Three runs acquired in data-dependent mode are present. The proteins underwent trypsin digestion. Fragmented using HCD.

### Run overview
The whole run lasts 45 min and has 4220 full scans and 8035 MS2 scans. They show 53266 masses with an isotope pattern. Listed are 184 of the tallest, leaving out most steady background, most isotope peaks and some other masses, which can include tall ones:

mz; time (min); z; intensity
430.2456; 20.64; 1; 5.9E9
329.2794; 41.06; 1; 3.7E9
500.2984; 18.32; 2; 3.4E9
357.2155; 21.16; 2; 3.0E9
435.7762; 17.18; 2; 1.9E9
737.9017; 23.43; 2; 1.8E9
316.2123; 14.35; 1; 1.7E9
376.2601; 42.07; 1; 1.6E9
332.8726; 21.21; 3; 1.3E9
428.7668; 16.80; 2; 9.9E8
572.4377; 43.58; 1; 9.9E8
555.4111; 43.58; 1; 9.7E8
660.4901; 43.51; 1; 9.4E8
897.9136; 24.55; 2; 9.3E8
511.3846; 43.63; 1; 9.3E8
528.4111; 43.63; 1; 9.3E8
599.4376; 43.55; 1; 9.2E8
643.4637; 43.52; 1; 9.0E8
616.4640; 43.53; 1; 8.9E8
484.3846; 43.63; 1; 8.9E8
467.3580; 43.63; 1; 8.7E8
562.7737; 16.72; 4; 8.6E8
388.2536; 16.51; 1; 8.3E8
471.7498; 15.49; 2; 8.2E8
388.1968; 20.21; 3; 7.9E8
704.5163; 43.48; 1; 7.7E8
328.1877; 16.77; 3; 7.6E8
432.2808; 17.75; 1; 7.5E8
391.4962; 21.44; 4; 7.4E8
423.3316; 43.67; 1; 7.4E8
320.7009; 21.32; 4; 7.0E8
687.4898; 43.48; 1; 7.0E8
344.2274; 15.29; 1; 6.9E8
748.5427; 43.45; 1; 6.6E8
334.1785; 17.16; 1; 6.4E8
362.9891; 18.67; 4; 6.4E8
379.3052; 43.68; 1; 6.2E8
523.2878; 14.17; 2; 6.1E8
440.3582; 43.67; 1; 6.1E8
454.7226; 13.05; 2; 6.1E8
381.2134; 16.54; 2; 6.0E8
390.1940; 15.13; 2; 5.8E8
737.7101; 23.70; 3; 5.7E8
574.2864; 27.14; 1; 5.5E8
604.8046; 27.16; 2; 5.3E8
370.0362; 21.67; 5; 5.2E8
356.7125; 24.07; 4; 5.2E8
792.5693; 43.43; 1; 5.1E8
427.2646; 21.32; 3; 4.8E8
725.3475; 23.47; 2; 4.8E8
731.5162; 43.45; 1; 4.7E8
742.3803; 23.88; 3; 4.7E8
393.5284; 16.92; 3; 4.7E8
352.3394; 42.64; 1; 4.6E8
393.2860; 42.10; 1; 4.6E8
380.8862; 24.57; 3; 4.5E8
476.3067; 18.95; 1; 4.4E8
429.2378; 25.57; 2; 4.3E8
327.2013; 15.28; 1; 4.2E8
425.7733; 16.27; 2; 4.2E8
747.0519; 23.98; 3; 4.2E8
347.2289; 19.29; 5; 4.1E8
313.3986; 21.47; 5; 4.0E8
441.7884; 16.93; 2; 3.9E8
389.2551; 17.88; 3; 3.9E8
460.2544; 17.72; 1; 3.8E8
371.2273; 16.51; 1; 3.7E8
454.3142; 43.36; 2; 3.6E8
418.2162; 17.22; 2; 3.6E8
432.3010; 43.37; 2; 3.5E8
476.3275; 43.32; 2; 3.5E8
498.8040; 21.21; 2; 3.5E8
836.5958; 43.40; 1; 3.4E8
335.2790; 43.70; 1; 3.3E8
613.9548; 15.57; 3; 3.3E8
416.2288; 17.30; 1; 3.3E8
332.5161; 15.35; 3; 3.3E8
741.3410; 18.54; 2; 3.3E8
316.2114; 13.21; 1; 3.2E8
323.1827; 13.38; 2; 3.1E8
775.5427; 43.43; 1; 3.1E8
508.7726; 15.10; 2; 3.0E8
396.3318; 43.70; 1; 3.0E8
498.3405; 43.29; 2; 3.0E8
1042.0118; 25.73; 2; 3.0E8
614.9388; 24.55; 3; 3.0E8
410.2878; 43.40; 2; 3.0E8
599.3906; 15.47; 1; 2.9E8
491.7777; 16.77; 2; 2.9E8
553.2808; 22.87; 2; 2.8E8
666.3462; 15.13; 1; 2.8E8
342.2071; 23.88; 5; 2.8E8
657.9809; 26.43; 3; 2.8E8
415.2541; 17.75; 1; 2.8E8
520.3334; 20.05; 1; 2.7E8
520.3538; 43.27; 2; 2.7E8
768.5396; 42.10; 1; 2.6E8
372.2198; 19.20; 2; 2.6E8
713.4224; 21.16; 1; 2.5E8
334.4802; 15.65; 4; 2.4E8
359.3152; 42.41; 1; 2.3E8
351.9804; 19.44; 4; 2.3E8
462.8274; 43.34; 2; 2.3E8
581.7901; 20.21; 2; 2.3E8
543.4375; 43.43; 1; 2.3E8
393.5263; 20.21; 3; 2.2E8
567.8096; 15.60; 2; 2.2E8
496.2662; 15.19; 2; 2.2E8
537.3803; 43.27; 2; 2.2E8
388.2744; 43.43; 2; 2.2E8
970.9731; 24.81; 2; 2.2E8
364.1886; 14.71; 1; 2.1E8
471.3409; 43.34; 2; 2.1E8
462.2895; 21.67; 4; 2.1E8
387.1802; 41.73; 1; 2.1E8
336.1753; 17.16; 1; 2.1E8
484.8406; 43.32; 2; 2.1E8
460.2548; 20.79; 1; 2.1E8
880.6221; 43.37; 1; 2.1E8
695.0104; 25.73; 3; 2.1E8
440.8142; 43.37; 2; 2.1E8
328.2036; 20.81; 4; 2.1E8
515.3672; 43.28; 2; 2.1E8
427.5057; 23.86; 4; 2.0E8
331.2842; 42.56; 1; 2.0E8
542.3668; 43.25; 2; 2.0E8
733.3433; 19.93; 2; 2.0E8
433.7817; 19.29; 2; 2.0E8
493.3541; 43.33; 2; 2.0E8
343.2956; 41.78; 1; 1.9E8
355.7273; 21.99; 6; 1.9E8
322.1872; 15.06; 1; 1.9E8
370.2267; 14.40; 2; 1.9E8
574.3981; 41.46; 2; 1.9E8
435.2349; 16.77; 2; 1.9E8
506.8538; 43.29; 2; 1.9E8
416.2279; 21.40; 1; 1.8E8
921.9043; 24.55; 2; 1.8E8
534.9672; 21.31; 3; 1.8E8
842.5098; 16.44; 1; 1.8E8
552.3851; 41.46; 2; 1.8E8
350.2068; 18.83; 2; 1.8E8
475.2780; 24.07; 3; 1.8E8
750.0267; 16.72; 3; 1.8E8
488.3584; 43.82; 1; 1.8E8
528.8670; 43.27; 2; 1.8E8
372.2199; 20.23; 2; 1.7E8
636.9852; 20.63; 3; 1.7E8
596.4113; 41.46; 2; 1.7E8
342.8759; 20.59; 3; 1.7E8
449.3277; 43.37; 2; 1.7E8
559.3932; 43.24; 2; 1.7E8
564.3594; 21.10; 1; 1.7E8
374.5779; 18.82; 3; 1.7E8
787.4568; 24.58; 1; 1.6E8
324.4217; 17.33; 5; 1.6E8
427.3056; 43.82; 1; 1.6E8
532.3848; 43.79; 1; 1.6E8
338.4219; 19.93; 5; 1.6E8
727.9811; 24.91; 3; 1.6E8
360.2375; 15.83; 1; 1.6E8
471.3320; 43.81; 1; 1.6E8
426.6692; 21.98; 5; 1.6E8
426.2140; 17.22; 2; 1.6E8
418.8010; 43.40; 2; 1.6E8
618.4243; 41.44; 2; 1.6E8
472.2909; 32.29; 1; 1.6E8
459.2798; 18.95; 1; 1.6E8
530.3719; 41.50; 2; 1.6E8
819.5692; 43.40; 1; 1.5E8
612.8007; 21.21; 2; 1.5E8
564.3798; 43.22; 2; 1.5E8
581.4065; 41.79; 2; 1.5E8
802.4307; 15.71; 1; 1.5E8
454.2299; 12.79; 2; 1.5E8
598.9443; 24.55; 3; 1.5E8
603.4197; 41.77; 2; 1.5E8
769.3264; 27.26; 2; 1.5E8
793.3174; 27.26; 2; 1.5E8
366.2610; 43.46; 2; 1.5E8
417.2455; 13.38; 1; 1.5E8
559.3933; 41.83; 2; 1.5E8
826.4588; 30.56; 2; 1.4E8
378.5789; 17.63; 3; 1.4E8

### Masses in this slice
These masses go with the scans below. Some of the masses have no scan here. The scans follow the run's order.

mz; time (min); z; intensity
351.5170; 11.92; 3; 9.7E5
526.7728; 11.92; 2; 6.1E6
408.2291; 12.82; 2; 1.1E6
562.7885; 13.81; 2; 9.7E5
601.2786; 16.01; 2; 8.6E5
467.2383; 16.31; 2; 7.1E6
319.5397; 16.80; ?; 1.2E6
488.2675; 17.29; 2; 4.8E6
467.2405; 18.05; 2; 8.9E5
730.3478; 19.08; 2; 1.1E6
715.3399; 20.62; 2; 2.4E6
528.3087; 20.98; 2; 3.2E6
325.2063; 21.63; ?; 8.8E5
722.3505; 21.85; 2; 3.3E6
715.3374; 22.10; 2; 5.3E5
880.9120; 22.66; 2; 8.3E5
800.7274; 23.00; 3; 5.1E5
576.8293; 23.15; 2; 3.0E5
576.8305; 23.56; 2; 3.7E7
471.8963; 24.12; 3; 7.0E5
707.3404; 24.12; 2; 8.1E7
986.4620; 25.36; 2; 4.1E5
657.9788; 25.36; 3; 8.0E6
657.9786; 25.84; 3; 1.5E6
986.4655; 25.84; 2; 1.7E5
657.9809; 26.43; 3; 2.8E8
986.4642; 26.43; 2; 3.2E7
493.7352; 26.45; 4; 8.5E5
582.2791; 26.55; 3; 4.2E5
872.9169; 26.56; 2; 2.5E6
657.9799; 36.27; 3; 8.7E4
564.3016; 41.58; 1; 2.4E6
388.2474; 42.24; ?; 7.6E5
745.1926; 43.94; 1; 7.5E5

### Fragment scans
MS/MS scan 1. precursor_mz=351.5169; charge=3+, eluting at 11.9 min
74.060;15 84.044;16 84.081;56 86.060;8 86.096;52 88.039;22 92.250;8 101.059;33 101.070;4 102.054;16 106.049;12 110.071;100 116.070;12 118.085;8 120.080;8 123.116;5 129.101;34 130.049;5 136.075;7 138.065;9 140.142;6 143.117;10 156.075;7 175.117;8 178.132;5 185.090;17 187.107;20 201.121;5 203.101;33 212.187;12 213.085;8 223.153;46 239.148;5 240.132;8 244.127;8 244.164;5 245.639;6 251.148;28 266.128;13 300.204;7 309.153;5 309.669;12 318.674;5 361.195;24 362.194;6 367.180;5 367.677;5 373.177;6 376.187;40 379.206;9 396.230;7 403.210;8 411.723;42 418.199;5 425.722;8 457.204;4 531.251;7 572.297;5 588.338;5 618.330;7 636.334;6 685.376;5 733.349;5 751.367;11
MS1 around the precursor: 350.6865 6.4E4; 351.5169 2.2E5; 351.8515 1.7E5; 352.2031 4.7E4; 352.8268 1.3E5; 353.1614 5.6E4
Possible sequences:
- HIQKEDVPS (firm)
Marked peaks: 110.07 = Imm-H, 84.08 = Imm-K-NH3, 86.10 = Imm-L/I, 223.15 = a2, 376.19 = b6²⁺, 203.10 = y2, 251.15 = b2, 361.20 = b3-H2O, 88.04 = y1-H2O, 185.09 = y2-H2O, 102.05 = Imm-E, 84.04 = Imm-E-H2O, 106.05 = y1, 309.67 = b5-H2O²⁺, 751.37 = b6, 379.21 = b3, 425.72 = b7²⁺, 618.33 = b5-H2O, 245.64 = b4-NH3²⁺, 636.33 = b5, 733.35 = b6-H2O, 367.18 = b6-H2O²⁺, 367.68 = b6-NH3²⁺, 318.67 = b5²⁺, 101.07 = Imm-Q

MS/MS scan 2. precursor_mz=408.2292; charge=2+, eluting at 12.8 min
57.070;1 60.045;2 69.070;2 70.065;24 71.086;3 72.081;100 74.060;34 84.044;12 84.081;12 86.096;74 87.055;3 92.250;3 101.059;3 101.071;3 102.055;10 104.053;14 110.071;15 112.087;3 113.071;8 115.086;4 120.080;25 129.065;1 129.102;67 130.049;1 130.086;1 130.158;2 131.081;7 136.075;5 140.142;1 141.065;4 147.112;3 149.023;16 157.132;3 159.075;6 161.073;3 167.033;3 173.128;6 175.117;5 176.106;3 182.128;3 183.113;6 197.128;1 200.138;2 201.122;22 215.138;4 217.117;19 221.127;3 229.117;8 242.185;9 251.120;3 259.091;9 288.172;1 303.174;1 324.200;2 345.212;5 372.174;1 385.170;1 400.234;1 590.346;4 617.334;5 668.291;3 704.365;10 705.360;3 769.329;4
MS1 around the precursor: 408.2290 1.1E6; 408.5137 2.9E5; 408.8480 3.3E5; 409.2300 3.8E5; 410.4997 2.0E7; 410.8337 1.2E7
Possible sequences: unidentified

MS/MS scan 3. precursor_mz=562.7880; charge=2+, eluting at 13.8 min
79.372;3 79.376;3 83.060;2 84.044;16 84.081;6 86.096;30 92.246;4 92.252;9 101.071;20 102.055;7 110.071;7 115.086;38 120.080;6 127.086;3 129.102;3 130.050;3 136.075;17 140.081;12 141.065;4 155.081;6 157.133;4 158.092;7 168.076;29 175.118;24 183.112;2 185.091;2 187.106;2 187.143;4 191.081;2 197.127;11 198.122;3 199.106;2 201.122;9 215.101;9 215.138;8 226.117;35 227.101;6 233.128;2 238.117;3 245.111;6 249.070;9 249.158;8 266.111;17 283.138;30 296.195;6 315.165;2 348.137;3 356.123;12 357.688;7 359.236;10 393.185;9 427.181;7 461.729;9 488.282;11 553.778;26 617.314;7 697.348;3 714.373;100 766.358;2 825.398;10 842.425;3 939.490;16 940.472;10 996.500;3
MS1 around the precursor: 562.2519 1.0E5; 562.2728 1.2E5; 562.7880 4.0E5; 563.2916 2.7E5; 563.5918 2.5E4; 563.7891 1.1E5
Possible sequences:
- QGPQPEEAIR (firm)
Marked peaks: 714.37 = y6, 226.12 = int PQ, 86.10 = Imm-L/I, 283.14 = b3, 168.08 = b2-H2O, 553.78 = precursor-H2O²⁺, 175.12 = y1, 101.07 = a1, 266.11 = b3-NH3, 939.49 = y8, 84.04 = Imm-E-H2O, 488.28 = y4, 359.24 = y3, 825.40 = y7-NH3, 393.19 = b4-H2O, 461.73 = y8-NH3²⁺, 617.31 = y5, 357.69 = y6²⁺, 102.06 = Imm-E, 158.09 = a2, 427.18 = int PEEA, 155.08 = int GP, 227.10 = int PE, 198.12 = int PQ-CO, 996.50 = y9, 842.43 = y7, 697.35 = y6-NH3, 127.09 = int GP-CO, 199.11 = int PE-CO

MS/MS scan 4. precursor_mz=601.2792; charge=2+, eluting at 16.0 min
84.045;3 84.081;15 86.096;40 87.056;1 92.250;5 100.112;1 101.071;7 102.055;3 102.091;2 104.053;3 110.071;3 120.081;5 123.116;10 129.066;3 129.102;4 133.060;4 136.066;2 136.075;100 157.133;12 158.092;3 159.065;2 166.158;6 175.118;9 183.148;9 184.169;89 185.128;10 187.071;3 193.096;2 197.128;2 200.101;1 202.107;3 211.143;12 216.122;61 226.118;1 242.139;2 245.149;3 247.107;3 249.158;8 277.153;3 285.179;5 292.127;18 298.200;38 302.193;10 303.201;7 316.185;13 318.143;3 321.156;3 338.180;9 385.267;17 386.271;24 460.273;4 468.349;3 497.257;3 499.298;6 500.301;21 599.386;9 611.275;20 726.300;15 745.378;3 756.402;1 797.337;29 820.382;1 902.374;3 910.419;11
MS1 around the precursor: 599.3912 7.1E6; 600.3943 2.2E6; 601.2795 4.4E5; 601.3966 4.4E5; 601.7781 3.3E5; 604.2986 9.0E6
Possible sequences:
- GAYLADGSEYR (firm)
Marked peaks: 136.08 = Imm-Y, 86.10 = Imm-L/I, 797.34 = y7, 611.28 = y5, 292.13 = b3, 726.30 = y6, 910.42 = y8, 175.12 = y1, 338.18 = y2, 101.07 = a2, 158.09 = y1-NH3, 84.05 = Imm-E-H2O, 129.07 = b2, 102.06 = Imm-E, 321.16 = y2-NH3

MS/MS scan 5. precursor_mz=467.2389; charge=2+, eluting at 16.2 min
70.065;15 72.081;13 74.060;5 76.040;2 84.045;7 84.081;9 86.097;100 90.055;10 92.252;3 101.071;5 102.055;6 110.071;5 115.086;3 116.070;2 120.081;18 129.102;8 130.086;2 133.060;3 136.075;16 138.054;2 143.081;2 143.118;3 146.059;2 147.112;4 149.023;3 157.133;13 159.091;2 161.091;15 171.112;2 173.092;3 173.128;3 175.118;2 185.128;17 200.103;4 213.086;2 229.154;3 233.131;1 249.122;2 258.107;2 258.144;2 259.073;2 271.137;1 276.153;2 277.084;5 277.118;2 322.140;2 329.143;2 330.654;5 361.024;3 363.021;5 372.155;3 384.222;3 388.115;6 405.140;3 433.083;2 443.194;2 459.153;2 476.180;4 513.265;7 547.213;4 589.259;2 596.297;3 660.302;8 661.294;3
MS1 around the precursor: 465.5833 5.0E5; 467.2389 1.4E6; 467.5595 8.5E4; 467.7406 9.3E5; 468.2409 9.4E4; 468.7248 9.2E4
Possible sequences:
- LAAQEM[Oxidation]LAA (firm)
Marked peaks: 86.10 = Imm-L/I, 185.13 = b2, 161.09 = y2, 157.13 = a2, 90.06 = y1, 660.30 = b6, 513.27 = b5, 84.05 = Imm-E-H2O, 102.06 = Imm-E, 277.08 = int EM[Oxidation], 101.07 = Imm-Q, 200.10 = int AQ, 476.18 = int AQEM[Oxidation], 405.14 = int QEM[Oxidation], 596.30 = b6-CH4SO, 384.22 = b4, 329.14 = int AQE, 143.08 = y2-H2O, 258.11 = int QE, 259.07 = int EM[Oxidation]-H2O, 271.14 = int AAQ

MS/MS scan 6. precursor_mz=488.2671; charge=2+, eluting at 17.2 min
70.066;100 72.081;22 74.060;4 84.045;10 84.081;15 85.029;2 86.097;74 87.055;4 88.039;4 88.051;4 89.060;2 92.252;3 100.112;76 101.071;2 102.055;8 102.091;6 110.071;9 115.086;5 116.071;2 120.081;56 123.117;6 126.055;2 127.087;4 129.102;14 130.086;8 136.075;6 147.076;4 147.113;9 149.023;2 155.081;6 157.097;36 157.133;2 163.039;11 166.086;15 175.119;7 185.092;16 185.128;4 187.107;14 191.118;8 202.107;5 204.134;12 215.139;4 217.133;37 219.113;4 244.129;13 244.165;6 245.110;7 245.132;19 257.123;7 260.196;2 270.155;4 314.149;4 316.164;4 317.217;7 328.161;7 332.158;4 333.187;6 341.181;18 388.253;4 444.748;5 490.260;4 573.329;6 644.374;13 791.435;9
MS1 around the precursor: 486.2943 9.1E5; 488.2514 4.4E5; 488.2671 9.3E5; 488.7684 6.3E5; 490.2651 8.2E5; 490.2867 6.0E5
Possible sequences:
- SPFAANALGK (firm)
Marked peaks: 70.07 = Imm-P, 86.10 = Imm-L/I, 120.08 = Imm-F, 157.10 = a2, 185.09 = b2, 84.08 = Imm-K-NH3, 129.10 = y1-H2O, 187.11 = y2-NH3, 644.37 = y7, 204.13 = y2, 791.44 = y8, 147.11 = y1, 130.09 = y1-NH3, 191.12 = int FA-CO, 328.16 = int AANA, 317.22 = y3, 257.12 = int AAN, 573.33 = y6, 444.75 = y9²⁺, 314.15 = b3-H2O, 185.13 = int AL, 316.16 = int PFA, 332.16 = b3, 219.11 = int FA, 388.25 = y4, 87.06 = Imm-N, 157.13 = int AL-CO

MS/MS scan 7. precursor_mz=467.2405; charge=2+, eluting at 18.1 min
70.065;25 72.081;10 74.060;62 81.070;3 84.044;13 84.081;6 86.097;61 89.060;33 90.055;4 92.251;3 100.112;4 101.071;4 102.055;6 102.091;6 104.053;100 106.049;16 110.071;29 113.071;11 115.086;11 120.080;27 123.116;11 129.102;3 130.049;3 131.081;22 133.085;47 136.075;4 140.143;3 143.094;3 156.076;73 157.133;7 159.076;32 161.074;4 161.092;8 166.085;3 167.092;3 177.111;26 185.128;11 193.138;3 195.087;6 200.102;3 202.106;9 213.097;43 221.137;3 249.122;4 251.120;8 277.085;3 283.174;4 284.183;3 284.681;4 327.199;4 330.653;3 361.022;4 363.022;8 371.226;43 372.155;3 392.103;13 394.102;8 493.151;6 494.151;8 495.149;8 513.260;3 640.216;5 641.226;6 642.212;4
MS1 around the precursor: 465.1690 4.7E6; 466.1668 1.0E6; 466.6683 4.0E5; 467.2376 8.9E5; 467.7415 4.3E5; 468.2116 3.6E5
Possible sequences: no reliable match

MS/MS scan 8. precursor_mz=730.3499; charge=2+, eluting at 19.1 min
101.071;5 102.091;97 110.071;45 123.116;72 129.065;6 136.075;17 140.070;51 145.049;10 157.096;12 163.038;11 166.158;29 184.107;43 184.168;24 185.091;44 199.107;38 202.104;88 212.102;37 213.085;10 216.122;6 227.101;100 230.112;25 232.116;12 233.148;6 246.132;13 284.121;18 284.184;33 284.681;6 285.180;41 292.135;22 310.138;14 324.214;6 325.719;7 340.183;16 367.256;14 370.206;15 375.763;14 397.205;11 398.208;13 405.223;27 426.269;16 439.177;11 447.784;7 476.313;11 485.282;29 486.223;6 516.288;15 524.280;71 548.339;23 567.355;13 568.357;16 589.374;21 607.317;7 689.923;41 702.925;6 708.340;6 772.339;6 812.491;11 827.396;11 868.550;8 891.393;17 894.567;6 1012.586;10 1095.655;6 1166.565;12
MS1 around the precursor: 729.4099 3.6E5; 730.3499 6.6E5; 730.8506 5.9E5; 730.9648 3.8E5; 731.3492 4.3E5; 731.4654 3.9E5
Possible sequences:
- QTPEIGYM[Oxidation]PGHLT (fair)
Marked peaks: 524.28 = y5, 110.07 = Imm-H, 212.10 = b2-H2O, 230.11 = b2, 136.08 = Imm-Y, 891.39 = y8, 370.21 = y3, 310.14 = b3-NH3, 827.40 = y8-CH4SO, 439.18 = b4-NH3, 213.09 = b2-NH3, 607.32 = y6-CH4SO, 772.34 = b7-NH3, 233.15 = y2, 101.07 = a1

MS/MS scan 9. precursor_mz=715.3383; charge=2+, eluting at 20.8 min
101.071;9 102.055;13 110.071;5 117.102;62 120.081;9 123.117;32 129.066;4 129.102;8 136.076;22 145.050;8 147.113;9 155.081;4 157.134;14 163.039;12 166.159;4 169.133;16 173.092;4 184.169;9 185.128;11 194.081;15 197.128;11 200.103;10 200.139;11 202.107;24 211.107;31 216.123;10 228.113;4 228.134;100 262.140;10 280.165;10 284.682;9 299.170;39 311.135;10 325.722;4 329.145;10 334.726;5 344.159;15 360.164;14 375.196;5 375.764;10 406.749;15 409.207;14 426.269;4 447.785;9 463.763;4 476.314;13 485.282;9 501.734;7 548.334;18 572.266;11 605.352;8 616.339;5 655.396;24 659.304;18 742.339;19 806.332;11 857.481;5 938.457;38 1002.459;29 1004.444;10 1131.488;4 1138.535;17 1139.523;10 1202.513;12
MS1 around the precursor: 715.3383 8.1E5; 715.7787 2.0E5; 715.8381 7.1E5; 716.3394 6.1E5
Possible sequences:
- VQAEPVM[Oxidation]SYFDK (firm)
Marked peaks: 228.13 = b2, 299.17 = b3, 938.46 = y8-CH4SO, 211.11 = b2-NH3, 1002.46 = y8, 136.08 = Imm-Y, 742.34 = y6-CH4SO, 659.30 = y5, 1138.54 = y10-CH4SO, 409.21 = y3, 102.06 = Imm-E, 572.27 = y4, 806.33 = y6, 200.14 = a2, 262.14 = y2, 1004.44 = b9-NH3, 329.15 = int QAE, 311.14 = int QAE-H2O, 147.11 = y1, 101.07 = Imm-Q, 120.08 = Imm-F, 129.10 = y1-H2O, 501.73 = y8²⁺, 1131.49 = y9

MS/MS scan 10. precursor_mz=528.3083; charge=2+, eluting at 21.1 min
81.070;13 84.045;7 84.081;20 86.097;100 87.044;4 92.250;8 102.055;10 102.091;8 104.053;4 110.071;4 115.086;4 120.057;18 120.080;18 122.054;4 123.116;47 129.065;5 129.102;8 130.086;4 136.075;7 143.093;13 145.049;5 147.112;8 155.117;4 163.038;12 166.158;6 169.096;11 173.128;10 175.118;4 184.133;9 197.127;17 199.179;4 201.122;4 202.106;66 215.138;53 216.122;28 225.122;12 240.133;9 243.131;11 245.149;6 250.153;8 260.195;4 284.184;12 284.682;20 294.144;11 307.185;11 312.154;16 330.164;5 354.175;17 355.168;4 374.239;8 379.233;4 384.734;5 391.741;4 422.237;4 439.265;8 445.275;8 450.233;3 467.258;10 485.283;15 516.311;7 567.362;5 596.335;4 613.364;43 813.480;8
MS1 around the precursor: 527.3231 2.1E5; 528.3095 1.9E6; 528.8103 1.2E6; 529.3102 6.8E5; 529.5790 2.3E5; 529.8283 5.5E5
Possible sequences:
- ELSLPAANLK (firm)
Marked peaks: 86.10 = Imm-L/I, 215.14 = a2, 613.36 = y6, 84.08 = Imm-K-NH3, 354.18 = int PAAN, 312.15 = b3-H2O, 225.12 = b2-H2O, 243.13 = b2, 307.19 = y6²⁺, 467.26 = int PAANL, 102.06 = a1, 240.13 = int PAA, 374.24 = y3, 147.11 = y1, 445.28 = y4, 129.10 = y1-H2O, 813.48 = y8, 84.05 = Imm-E-H2O, 516.31 = y5, 330.16 = b3, 260.20 = y2, 596.34 = y6-NH3, 130.09 = y1-NH3

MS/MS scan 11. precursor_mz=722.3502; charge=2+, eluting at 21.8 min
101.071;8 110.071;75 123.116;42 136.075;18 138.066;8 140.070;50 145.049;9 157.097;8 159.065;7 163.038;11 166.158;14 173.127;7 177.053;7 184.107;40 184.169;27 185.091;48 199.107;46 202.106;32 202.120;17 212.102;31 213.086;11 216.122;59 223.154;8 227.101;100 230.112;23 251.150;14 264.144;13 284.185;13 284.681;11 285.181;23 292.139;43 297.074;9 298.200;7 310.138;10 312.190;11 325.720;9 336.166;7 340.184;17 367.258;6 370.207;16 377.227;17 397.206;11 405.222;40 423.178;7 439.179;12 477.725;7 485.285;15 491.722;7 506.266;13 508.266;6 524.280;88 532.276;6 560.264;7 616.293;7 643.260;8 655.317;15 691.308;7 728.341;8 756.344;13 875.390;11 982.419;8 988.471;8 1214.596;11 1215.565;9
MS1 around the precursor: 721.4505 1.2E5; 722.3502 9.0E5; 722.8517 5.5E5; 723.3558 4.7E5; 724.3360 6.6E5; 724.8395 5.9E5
Possible sequences:
- QTPEIGYMPGHLT (fair)
Marked peaks: 524.28 = y5, 110.07 = Imm-H, 292.14 = int PGH, 405.22 = int PGHL, 212.10 = b2-H2O, 230.11 = b2, 136.08 = Imm-Y, 202.12 = a2, 340.18 = int PEI, 370.21 = y3, 655.32 = y6, 506.27 = y5-H2O, 439.18 = b4-NH3, 1214.60 = y11, 875.39 = y8, 397.21 = int PEIG, 213.09 = b2-NH3, 310.14 = b3-NH3, 101.07 = a1, 988.47 = y9, 691.31 = int PEIGYM, 560.26 = int PEIGY, 423.18 = int MPGH

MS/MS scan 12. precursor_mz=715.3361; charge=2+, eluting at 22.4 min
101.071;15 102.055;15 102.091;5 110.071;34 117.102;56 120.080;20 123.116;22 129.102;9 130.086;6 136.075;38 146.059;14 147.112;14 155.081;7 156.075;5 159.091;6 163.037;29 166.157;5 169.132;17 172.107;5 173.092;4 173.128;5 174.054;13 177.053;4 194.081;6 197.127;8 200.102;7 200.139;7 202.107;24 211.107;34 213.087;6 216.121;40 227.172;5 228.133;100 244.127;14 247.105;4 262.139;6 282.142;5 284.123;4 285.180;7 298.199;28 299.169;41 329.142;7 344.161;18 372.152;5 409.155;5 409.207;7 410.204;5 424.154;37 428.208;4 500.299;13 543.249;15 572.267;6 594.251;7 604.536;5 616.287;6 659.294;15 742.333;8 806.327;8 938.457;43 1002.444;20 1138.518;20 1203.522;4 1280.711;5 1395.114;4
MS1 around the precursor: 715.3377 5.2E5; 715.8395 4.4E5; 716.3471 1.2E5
The same precursor as scan 9, but 2 min later. The peaks in common include that scan's b3, y1, y2, y3, y4, y5, y6 and y8.
Possible sequences:
- VQAEPVM[Oxidation]SYFDK (firm)
Marked peaks: 228.13 = b2, 938.46 = y8-CH4SO, 299.17 = b3, 136.08 = Imm-Y, 211.11 = b2-NH3, 120.08 = Imm-F, 1002.44 = y8, 344.16 = int PVM[Oxidation], 659.29 = y5, 101.07 = Imm-Q, 102.06 = Imm-E, 147.11 = y1, 244.13 = y2-H2O, 129.10 = y1-H2O, 742.33 = y6-CH4SO, 806.33 = y6, 409.21 = y3, 200.14 = a2, 329.14 = int QAE, 594.25 = int PVM[Oxidation]SY, 262.14 = y2, 572.27 = y4, 130.09 = y1-NH3, 282.14 = b3-NH3, 410.20 = b4-H2O, 428.21 = b4

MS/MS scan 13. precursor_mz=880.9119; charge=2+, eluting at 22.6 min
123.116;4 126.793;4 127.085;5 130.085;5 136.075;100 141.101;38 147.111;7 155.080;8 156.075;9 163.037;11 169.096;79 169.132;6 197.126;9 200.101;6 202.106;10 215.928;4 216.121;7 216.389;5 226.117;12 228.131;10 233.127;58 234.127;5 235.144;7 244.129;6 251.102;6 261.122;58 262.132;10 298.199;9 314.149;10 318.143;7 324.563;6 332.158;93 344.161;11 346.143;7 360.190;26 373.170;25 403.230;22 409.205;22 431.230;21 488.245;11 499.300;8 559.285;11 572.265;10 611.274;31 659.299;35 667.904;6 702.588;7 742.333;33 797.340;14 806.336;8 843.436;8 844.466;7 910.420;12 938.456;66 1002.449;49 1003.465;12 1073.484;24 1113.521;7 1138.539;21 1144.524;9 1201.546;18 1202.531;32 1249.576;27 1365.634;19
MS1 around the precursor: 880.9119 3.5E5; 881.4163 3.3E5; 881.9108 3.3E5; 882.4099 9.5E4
Compared with scan 9, the neutral mass is about 331.15 Da heavier. The peaks in common include that scan's y1, y3, y4, y5, y6 and y8. Shifted by that mass: scan 9's b2 to 559.29 (b5 here).
Possible sequences:
- APYVQAEPVM[Oxidation]SYFDK (firm)
Marked peaks: 136.08 = Imm-Y, 332.16 = b3, 169.10 = b2, 938.46 = b9-NH3, 261.12 = int PY, 233.13 = int PY-CO, 1002.45 = y8, 141.10 = a2, 659.30 = y5, 742.33 = b7-NH3, 1202.53 = y10, 360.19 = int PYV, 403.23 = a4, 409.21 = y3, 431.23 = b4, 1138.54 = y10-CH4SO, 344.16 = int PVM[Oxidation], 488.25 = int PYVQ, 559.29 = b5, 228.13 = int VQ, 572.27 = y4, 314.15 = b3-H2O, 197.13 = int PV, 806.34 = y6, 147.11 = y1, 244.13 = y2-H2O, 251.10 = int SY, 169.13 = int PV-CO, 200.10 = int QA, 130.09 = y1-NH3

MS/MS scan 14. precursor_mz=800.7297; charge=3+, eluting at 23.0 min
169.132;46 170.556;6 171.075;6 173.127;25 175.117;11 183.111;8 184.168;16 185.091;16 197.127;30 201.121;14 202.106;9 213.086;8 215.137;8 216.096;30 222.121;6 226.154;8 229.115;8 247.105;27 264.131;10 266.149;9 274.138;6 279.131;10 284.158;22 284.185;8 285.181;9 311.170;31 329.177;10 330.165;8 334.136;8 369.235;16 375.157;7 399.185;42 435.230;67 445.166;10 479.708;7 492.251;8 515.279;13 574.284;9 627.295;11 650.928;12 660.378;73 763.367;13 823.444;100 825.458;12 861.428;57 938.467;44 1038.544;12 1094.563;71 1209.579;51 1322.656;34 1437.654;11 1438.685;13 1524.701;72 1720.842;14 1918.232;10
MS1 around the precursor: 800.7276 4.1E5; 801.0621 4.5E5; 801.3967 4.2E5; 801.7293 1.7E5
Possible sequences:
- LSQYTSPVSDLDGVDYPKPYR (firm)
Marked peaks: 823.44 = y6, 660.38 = y5, 1524.70 = y13, 1094.56 = y9, 435.23 = y3, 1209.58 = y10, 169.13 = int PV-CO, 938.47 = y7, 399.19 = int PVSD, 1322.66 = y11, 311.17 = b3-H2O, 216.10 = int SQ, 197.13 = int PV, 173.13 = a2, 284.16 = int SPV, 185.09 = int SP, 1720.84 = y15, 201.12 = b2, 627.30 = int PVSDLD, 175.12 = y1, 329.18 = b3, 266.15 = int SPV-H2O, 226.15 = int PK, 229.12 = int DL, 492.25 = b4, 183.11 = b2-H2O

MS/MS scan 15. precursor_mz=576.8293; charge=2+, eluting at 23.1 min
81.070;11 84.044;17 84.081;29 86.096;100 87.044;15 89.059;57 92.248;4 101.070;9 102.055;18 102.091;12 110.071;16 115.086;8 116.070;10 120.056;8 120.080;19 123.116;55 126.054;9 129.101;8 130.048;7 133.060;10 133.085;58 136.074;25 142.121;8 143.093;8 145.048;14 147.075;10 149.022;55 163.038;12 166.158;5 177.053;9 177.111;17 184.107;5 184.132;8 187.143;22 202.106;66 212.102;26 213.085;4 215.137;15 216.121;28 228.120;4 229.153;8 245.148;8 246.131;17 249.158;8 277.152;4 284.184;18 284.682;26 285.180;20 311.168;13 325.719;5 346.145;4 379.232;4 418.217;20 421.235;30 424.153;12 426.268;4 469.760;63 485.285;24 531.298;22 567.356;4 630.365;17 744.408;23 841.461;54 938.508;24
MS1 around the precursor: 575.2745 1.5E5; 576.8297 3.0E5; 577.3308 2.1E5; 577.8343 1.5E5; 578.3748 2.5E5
Possible sequences:
- LTPPNVIWGR (firm)
Marked peaks: 86.10 = Imm-L/I, 469.76 = y8²⁺, 841.46 = y7, 421.24 = y7²⁺, 938.51 = y8, 744.41 = y6, 187.14 = a2, 531.30 = y4, 418.22 = y3, 630.37 = y5, 215.14 = b2, 311.17 = int PNV

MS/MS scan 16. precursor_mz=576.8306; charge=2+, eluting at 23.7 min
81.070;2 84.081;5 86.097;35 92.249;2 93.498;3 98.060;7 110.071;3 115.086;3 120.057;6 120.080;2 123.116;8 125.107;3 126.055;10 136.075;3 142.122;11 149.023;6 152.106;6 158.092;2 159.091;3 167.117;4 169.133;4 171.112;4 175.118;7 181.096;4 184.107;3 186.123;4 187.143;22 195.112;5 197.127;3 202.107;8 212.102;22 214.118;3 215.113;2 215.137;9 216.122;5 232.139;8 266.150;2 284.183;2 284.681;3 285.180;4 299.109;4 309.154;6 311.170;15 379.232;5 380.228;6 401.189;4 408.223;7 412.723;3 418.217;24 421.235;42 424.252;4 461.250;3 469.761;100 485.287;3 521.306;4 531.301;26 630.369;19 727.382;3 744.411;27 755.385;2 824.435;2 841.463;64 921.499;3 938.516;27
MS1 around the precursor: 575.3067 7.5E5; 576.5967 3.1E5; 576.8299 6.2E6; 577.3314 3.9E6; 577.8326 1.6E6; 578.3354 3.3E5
The same precursor as scan 15. Shared peaks include scan 15's y3, y4, y5, y6, y7, y7²⁺, y8 and y8²⁺.
Possible sequences:
- LTPPNVIWGR (firm)
Marked peaks: 469.76 = y8²⁺, 841.46 = y7, 421.24 = y7²⁺, 86.10 = Imm-L/I, 744.41 = y6, 938.52 = y8, 531.30 = y4, 418.22 = y3, 212.10 = int PN, 187.14 = a2, 630.37 = y5, 311.17 = int PNV, 215.14 = b2, 232.14 = y2, 408.22 = int PPNV, 175.12 = y1, 309.15 = int PPN, 195.11 = int PP, 186.12 = int NV-CO, 521.31 = int PPNVI, 424.25 = int PNVI, 401.19 = y3-NH3, 167.12 = int PP-CO, 184.11 = int PN-CO, 412.72 = y7-NH3²⁺, 727.38 = y6-NH3, 461.25 = y8-NH3²⁺, 197.13 = b2-H2O, 214.12 = int NV, 159.09 = Imm-W, 215.11 = y2-NH3, 158.09 = y1-NH3, 824.44 = y7-NH3

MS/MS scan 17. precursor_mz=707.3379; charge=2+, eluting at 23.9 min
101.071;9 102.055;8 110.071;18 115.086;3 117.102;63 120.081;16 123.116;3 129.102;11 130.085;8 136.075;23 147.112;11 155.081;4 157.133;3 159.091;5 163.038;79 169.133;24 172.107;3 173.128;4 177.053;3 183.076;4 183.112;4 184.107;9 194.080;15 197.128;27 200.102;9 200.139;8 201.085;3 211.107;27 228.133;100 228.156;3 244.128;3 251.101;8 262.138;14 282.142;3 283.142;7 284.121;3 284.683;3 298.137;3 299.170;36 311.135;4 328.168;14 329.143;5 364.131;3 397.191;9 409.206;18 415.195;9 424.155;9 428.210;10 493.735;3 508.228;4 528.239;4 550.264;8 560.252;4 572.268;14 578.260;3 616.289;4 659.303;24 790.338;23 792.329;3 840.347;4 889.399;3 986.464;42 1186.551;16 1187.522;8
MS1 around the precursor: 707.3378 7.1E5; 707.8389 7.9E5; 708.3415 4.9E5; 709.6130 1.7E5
Against scan 12, this peptide measures about 16.00 Da lighter. Recurring here: scan 12's b2, b3, b4, y1, y2, y3, y4 and y5. Moved by the same mass: that scan's y6 to 790.34, y8 to 986.46.
Possible sequences:
- VQAEPVMSYFDK (firm)
Marked peaks: 228.13 = b2, 986.46 = y8, 299.17 = b3, 211.11 = b2-NH3, 197.13 = int PV, 659.30 = y5, 169.13 = int PV-CO, 136.08 = Imm-Y, 790.34 = y6, 409.21 = y3, 1186.55 = y10, 120.08 = Imm-F, 572.27 = y4, 262.14 = y2, 328.17 = int PVM, 147.11 = y1, 129.10 = y1-H2O, 428.21 = b4, 101.07 = Imm-Q, 415.20 = int PVMS, 200.10 = int QA, 251.10 = int SY, 200.14 = a2, 130.09 = y1-NH3, 102.06 = Imm-E, 283.14 = int YF-CO, 329.14 = int QAE, 183.08 = int AE-H2O, 311.14 = int YF, 298.14 = int AEP, 172.11 = int QA-CO, 244.13 = y2-H2O, 578.26 = int PVMSY, 493.74 = y8²⁺, 201.09 = int AE, 282.14 = b3-NH3, 889.40 = y7

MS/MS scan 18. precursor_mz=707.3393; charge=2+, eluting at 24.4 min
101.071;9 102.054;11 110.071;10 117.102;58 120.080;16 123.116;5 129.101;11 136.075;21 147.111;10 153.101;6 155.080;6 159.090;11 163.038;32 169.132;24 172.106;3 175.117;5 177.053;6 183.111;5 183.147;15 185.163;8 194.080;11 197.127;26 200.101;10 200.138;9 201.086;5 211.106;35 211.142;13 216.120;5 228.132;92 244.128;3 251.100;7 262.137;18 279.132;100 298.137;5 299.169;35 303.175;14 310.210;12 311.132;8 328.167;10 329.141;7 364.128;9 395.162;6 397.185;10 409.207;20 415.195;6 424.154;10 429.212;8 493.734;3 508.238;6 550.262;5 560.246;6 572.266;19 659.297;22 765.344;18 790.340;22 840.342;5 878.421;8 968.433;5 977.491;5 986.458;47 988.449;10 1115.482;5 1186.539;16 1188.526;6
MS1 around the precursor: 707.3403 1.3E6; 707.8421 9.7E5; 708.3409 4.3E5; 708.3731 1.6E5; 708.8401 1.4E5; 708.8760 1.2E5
The same precursor as scan 17. Shared peaks include scan 17's y2, y3, y4, y5, y6, y8, y8²⁺ and y10.
Possible sequences:
- VQAEPVMSYFDK (firm)
Marked peaks: 228.13 = b2, 986.46 = y8, 211.11 = b2-NH3, 299.17 = b3, 197.13 = int PV, 169.13 = int PV-CO, 790.34 = y6, 659.30 = y5, 136.08 = Imm-Y, 409.21 = y3, 572.27 = y4, 262.14 = y2, 1186.54 = y10, 120.08 = Imm-F, 129.10 = y1-H2O, 102.05 = Imm-E, 147.11 = y1, 328.17 = int PVM, 200.10 = int QA, 200.14 = a2, 101.07 = Imm-Q, 311.13 = int QAE-H2O, 251.10 = int SY, 329.14 = int QAE, 508.24 = b5-NH3, 415.20 = int PVMS, 201.09 = int AE, 298.14 = int AEP, 493.73 = y8²⁺, 172.11 = int QA-CO, 244.13 = y2-H2O

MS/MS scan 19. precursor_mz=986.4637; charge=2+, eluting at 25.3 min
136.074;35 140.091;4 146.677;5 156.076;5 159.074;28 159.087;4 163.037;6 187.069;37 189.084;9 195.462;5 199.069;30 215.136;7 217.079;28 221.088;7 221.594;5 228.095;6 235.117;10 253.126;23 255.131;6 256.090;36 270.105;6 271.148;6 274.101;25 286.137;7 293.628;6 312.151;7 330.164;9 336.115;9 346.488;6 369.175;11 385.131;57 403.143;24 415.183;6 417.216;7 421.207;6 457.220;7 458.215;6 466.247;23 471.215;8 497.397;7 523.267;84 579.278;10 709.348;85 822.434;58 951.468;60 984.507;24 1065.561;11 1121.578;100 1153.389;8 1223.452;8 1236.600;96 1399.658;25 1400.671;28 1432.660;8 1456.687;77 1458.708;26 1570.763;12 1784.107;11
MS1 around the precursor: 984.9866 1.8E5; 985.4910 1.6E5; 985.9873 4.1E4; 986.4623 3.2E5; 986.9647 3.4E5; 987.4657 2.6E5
Possible sequences:
- DASELGYDGIEIWGGRPH (firm)
Marked peaks: 1121.58 = y10, 1236.60 = y11, 709.35 = y6, 523.27 = y5, 1456.69 = y13, 951.47 = y8, 822.43 = y7, 385.13 = b4-H2O, 187.07 = b2, 256.09 = b3-H2O, 136.07 = Imm-Y, 199.07 = int SE-H2O, 217.08 = int SE, 1400.67 = y12 13C, 159.07 = a2, 1399.66 = y12, 274.10 = b3, 403.14 = b4, 253.13 = y2, 466.25 = y4, 235.12 = y2-H2O, 189.08 = int SE-CO, 330.16 = int SEL, 336.12 = int GYD, 221.09 = int GY, 286.14 = int DGI, 312.15 = int SEL-H2O, 271.15 = int GGR, 156.08 = y1

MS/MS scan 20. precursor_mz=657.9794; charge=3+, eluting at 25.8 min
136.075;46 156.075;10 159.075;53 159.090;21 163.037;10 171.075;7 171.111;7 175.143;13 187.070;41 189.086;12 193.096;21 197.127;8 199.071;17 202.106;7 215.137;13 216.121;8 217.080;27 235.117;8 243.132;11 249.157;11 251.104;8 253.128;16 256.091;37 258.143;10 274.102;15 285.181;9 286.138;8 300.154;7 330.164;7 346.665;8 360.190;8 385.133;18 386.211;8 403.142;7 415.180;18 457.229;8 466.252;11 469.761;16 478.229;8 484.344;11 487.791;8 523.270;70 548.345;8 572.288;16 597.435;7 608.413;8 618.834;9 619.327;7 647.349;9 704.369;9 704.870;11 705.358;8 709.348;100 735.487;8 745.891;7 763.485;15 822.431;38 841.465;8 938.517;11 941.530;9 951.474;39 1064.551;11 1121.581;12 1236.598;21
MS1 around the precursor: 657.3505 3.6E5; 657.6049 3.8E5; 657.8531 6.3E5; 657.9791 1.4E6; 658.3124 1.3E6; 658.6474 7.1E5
The same neutral mass as scan 19, at another charge. The peaks in common include that scan's y2, y4, y5, y6, y7, y8, y10 and y11.
Possible sequences:
- DASELGYDGIEIWGGRPH (firm)
Marked peaks: 709.35 = y6, 523.27 = y5, 159.08 = a2, 136.08 = Imm-Y, 187.07 = b2, 951.47 = y8, 822.43 = y7, 256.09 = b3-H2O, 217.08 = int SE, 1236.60 = y11, 159.09 = Imm-W, 415.18 = int DGIE, 385.13 = b4-H2O, 199.07 = int SE-H2O, 253.13 = y2, 274.10 = b3, 215.14 = int EL-CO, 1121.58 = y10, 189.09 = int SE-CO, 466.25 = y4, 1064.55 = y9, 243.13 = int EL, 156.08 = y1, 457.23 = int WGGR, 346.67 = y6-NH3²⁺, 286.14 = int DGI, 235.12 = y2-H2O, 330.16 = int SEL, 300.15 = int ELG, 403.14 = b4, 171.11 = int LG

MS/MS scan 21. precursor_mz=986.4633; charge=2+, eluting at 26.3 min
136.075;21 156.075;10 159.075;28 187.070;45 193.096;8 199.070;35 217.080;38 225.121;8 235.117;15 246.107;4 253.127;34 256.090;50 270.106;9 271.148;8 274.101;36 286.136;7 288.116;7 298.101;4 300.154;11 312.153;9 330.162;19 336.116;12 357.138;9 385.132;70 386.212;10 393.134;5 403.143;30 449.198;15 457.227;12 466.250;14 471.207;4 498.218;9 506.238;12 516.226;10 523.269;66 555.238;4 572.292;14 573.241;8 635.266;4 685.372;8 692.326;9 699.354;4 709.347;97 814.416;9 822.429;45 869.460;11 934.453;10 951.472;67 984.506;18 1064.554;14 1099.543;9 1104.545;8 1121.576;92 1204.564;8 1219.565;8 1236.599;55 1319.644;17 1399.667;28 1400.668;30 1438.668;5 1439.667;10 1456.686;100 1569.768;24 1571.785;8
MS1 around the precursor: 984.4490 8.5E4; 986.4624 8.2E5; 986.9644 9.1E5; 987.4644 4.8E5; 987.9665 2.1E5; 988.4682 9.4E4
Same precursor as scan 19. Recurring here: that scan's y5, y6, y7, y8, y10, y11, y12 and y13.
Possible sequences:
- DASELGYDGIEIWGGRPH (firm)
Marked peaks: 1456.69 = y13, 709.35 = y6, 1121.58 = y10, 385.13 = b4-H2O, 951.47 = y8, 523.27 = y5, 1236.60 = y11, 256.09 = b3-H2O, 822.43 = y7, 187.07 = b2, 217.08 = int SE, 274.10 = b3, 199.07 = int SE-H2O, 253.13 = y2, 403.14 = b4, 1400.67 = y12 13C, 159.08 = a2, 1399.67 = y12, 1569.77 = y14, 136.08 = Imm-Y, 330.16 = int SEL, 235.12 = y2-H2O, 449.20 = int LGYD, 1064.55 = y9, 466.25 = y4, 457.23 = int WGGR, 336.12 = int GYD, 506.24 = y5-NH3, 300.15 = int ELG, 1439.67 = y13-NH3, 934.45 = y8-NH3, 156.08 = y1, 516.23 = b5, 692.33 = y6-NH3, 312.15 = int SEL-H2O, 498.22 = b5-H2O, 270.11 = int ASE-H2O, 1219.57 = y11-NH3, 573.24 = b6, 271.15 = int GGR, 1104.55 = y10-NH3, 288.12 = int ASE, 286.14 = int DGI, 1438.67 = y13-H2O, 555.24 = b6-H2O, 246.11 = a3

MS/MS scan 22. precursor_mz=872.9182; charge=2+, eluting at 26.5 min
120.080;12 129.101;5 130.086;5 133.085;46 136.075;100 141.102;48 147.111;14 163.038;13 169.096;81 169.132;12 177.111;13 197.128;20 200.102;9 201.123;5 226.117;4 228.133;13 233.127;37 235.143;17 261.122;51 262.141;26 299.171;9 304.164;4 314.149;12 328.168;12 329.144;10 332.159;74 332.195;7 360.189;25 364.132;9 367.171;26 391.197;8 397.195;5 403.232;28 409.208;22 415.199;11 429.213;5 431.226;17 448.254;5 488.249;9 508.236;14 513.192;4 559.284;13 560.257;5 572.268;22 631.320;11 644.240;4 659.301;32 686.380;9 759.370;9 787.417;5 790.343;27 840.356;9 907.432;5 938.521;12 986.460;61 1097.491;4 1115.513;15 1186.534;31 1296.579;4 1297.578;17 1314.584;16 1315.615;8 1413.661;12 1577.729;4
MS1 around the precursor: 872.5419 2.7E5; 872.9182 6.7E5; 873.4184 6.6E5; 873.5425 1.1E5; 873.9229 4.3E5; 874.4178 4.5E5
Relative to scan 13, the neutral mass is about 15.99 Da lighter. Recurring here: scan 13's b2, b3, b4, b5, y1, y3, y4 and y5. Shifted by that mass: scan 13's y6 to 790.34, y8 to 986.46, y10 to 1186.53.
Possible sequences:
- APYVQAEPVMSYFDK (firm)
Marked peaks: 136.08 = Imm-Y, 169.10 = b2, 332.16 = b3, 986.46 = y8, 261.12 = int PY, 141.10 = a2, 233.13 = int PY-CO, 659.30 = y5, 1186.53 = y10, 403.23 = a4, 790.34 = y6, 262.14 = y2, 360.19 = int PYV, 409.21 = y3, 572.27 = y4, 197.13 = int PV, 1297.58 = y11-NH3, 431.23 = b4, 1314.58 = y11, 1115.51 = y9, 147.11 = y1, 228.13 = int VQ, 559.28 = b5, 328.17 = int PVM, 1413.66 = y12, 314.15 = b3-H2O, 120.08 = Imm-F, 169.13 = int PV-CO, 415.20 = int PVMS, 329.14 = int QAE, 299.17 = int VQA, 488.25 = int PYVQ, 200.10 = int QA, 759.37 = b7, 391.20 = y3-H2O, 129.10 = y1-H2O, 130.09 = y1-NH3, 513.19 = int SYFD, 304.16 = a3, 1296.58 = y11-H2O, 1097.49 = y9-H2O

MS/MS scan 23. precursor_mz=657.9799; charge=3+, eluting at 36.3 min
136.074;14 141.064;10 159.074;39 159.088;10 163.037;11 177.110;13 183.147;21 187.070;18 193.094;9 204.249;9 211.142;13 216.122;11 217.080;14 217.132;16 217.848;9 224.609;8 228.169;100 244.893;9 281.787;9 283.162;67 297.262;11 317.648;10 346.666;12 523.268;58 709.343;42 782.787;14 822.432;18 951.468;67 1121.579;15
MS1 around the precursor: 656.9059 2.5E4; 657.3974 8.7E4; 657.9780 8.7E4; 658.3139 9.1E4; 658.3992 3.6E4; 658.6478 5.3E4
Same precursor as scan 20, but 10 min later. The peaks in common include scan 20's b2, y5, y6, y7, y8 and y10.
Possible sequences:
- DASELGYDGIEIWGGRPH (good)
Marked peaks: 951.47 = y8, 523.27 = y5, 709.34 = y6, 159.07 = a2, 822.43 = y7, 187.07 = b2, 1121.58 = y10, 217.08 = int SE, 136.07 = Imm-Y, 346.67 = y6-NH3²⁺, 159.09 = Imm-W

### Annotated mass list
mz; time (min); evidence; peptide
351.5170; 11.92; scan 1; HIQKEDVPS
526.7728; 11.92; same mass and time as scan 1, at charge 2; HIQKEDVPS
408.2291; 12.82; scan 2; unknown
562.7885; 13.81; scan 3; QGPQPEEAIR
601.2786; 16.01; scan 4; GAYLADGSEYR
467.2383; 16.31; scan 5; LAAQEM[Oxidation]LAA
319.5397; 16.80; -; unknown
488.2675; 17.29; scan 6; SPFAANALGK
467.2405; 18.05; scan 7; unknown
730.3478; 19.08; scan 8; QTPEIGYM[Oxidation]PGHLT (uncertain)
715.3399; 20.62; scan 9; VQAEPVM[Oxidation]SYFDK
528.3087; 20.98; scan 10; ELSLPAANLK
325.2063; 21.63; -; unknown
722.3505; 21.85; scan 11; QTPEIGYMPGHLT (uncertain)
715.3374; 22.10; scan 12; VQAEPVM[Oxidation]SYFDK
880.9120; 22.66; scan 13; APYVQAEPVM[Oxidation]SYFDK
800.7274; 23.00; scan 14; LSQYTSPVSDLDGVDYPKPYR
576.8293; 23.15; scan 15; LTPPNVIWGR
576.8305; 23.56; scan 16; LTPPNVIWGR
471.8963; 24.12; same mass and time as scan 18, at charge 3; VQAEPVMSYFDK
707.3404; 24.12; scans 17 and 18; VQAEPVMSYFDK
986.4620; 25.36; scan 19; DASELGYDGIEIWGGRPH
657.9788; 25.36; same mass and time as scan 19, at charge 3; DASELGYDGIEIWGGRPH
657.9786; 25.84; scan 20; DASELGYDGIEIWGGRPH
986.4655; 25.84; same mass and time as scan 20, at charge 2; DASELGYDGIEIWGGRPH
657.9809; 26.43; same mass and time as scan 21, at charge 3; DASELGYDGIEIWGGRPH
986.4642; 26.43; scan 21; DASELGYDGIEIWGGRPH
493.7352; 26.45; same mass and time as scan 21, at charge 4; DASELGYDGIEIWGGRPH
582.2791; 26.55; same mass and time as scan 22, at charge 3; APYVQAEPVMSYFDK
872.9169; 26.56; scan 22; APYVQAEPVMSYFDK
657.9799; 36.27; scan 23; DASELGYDGIEIWGGRPH
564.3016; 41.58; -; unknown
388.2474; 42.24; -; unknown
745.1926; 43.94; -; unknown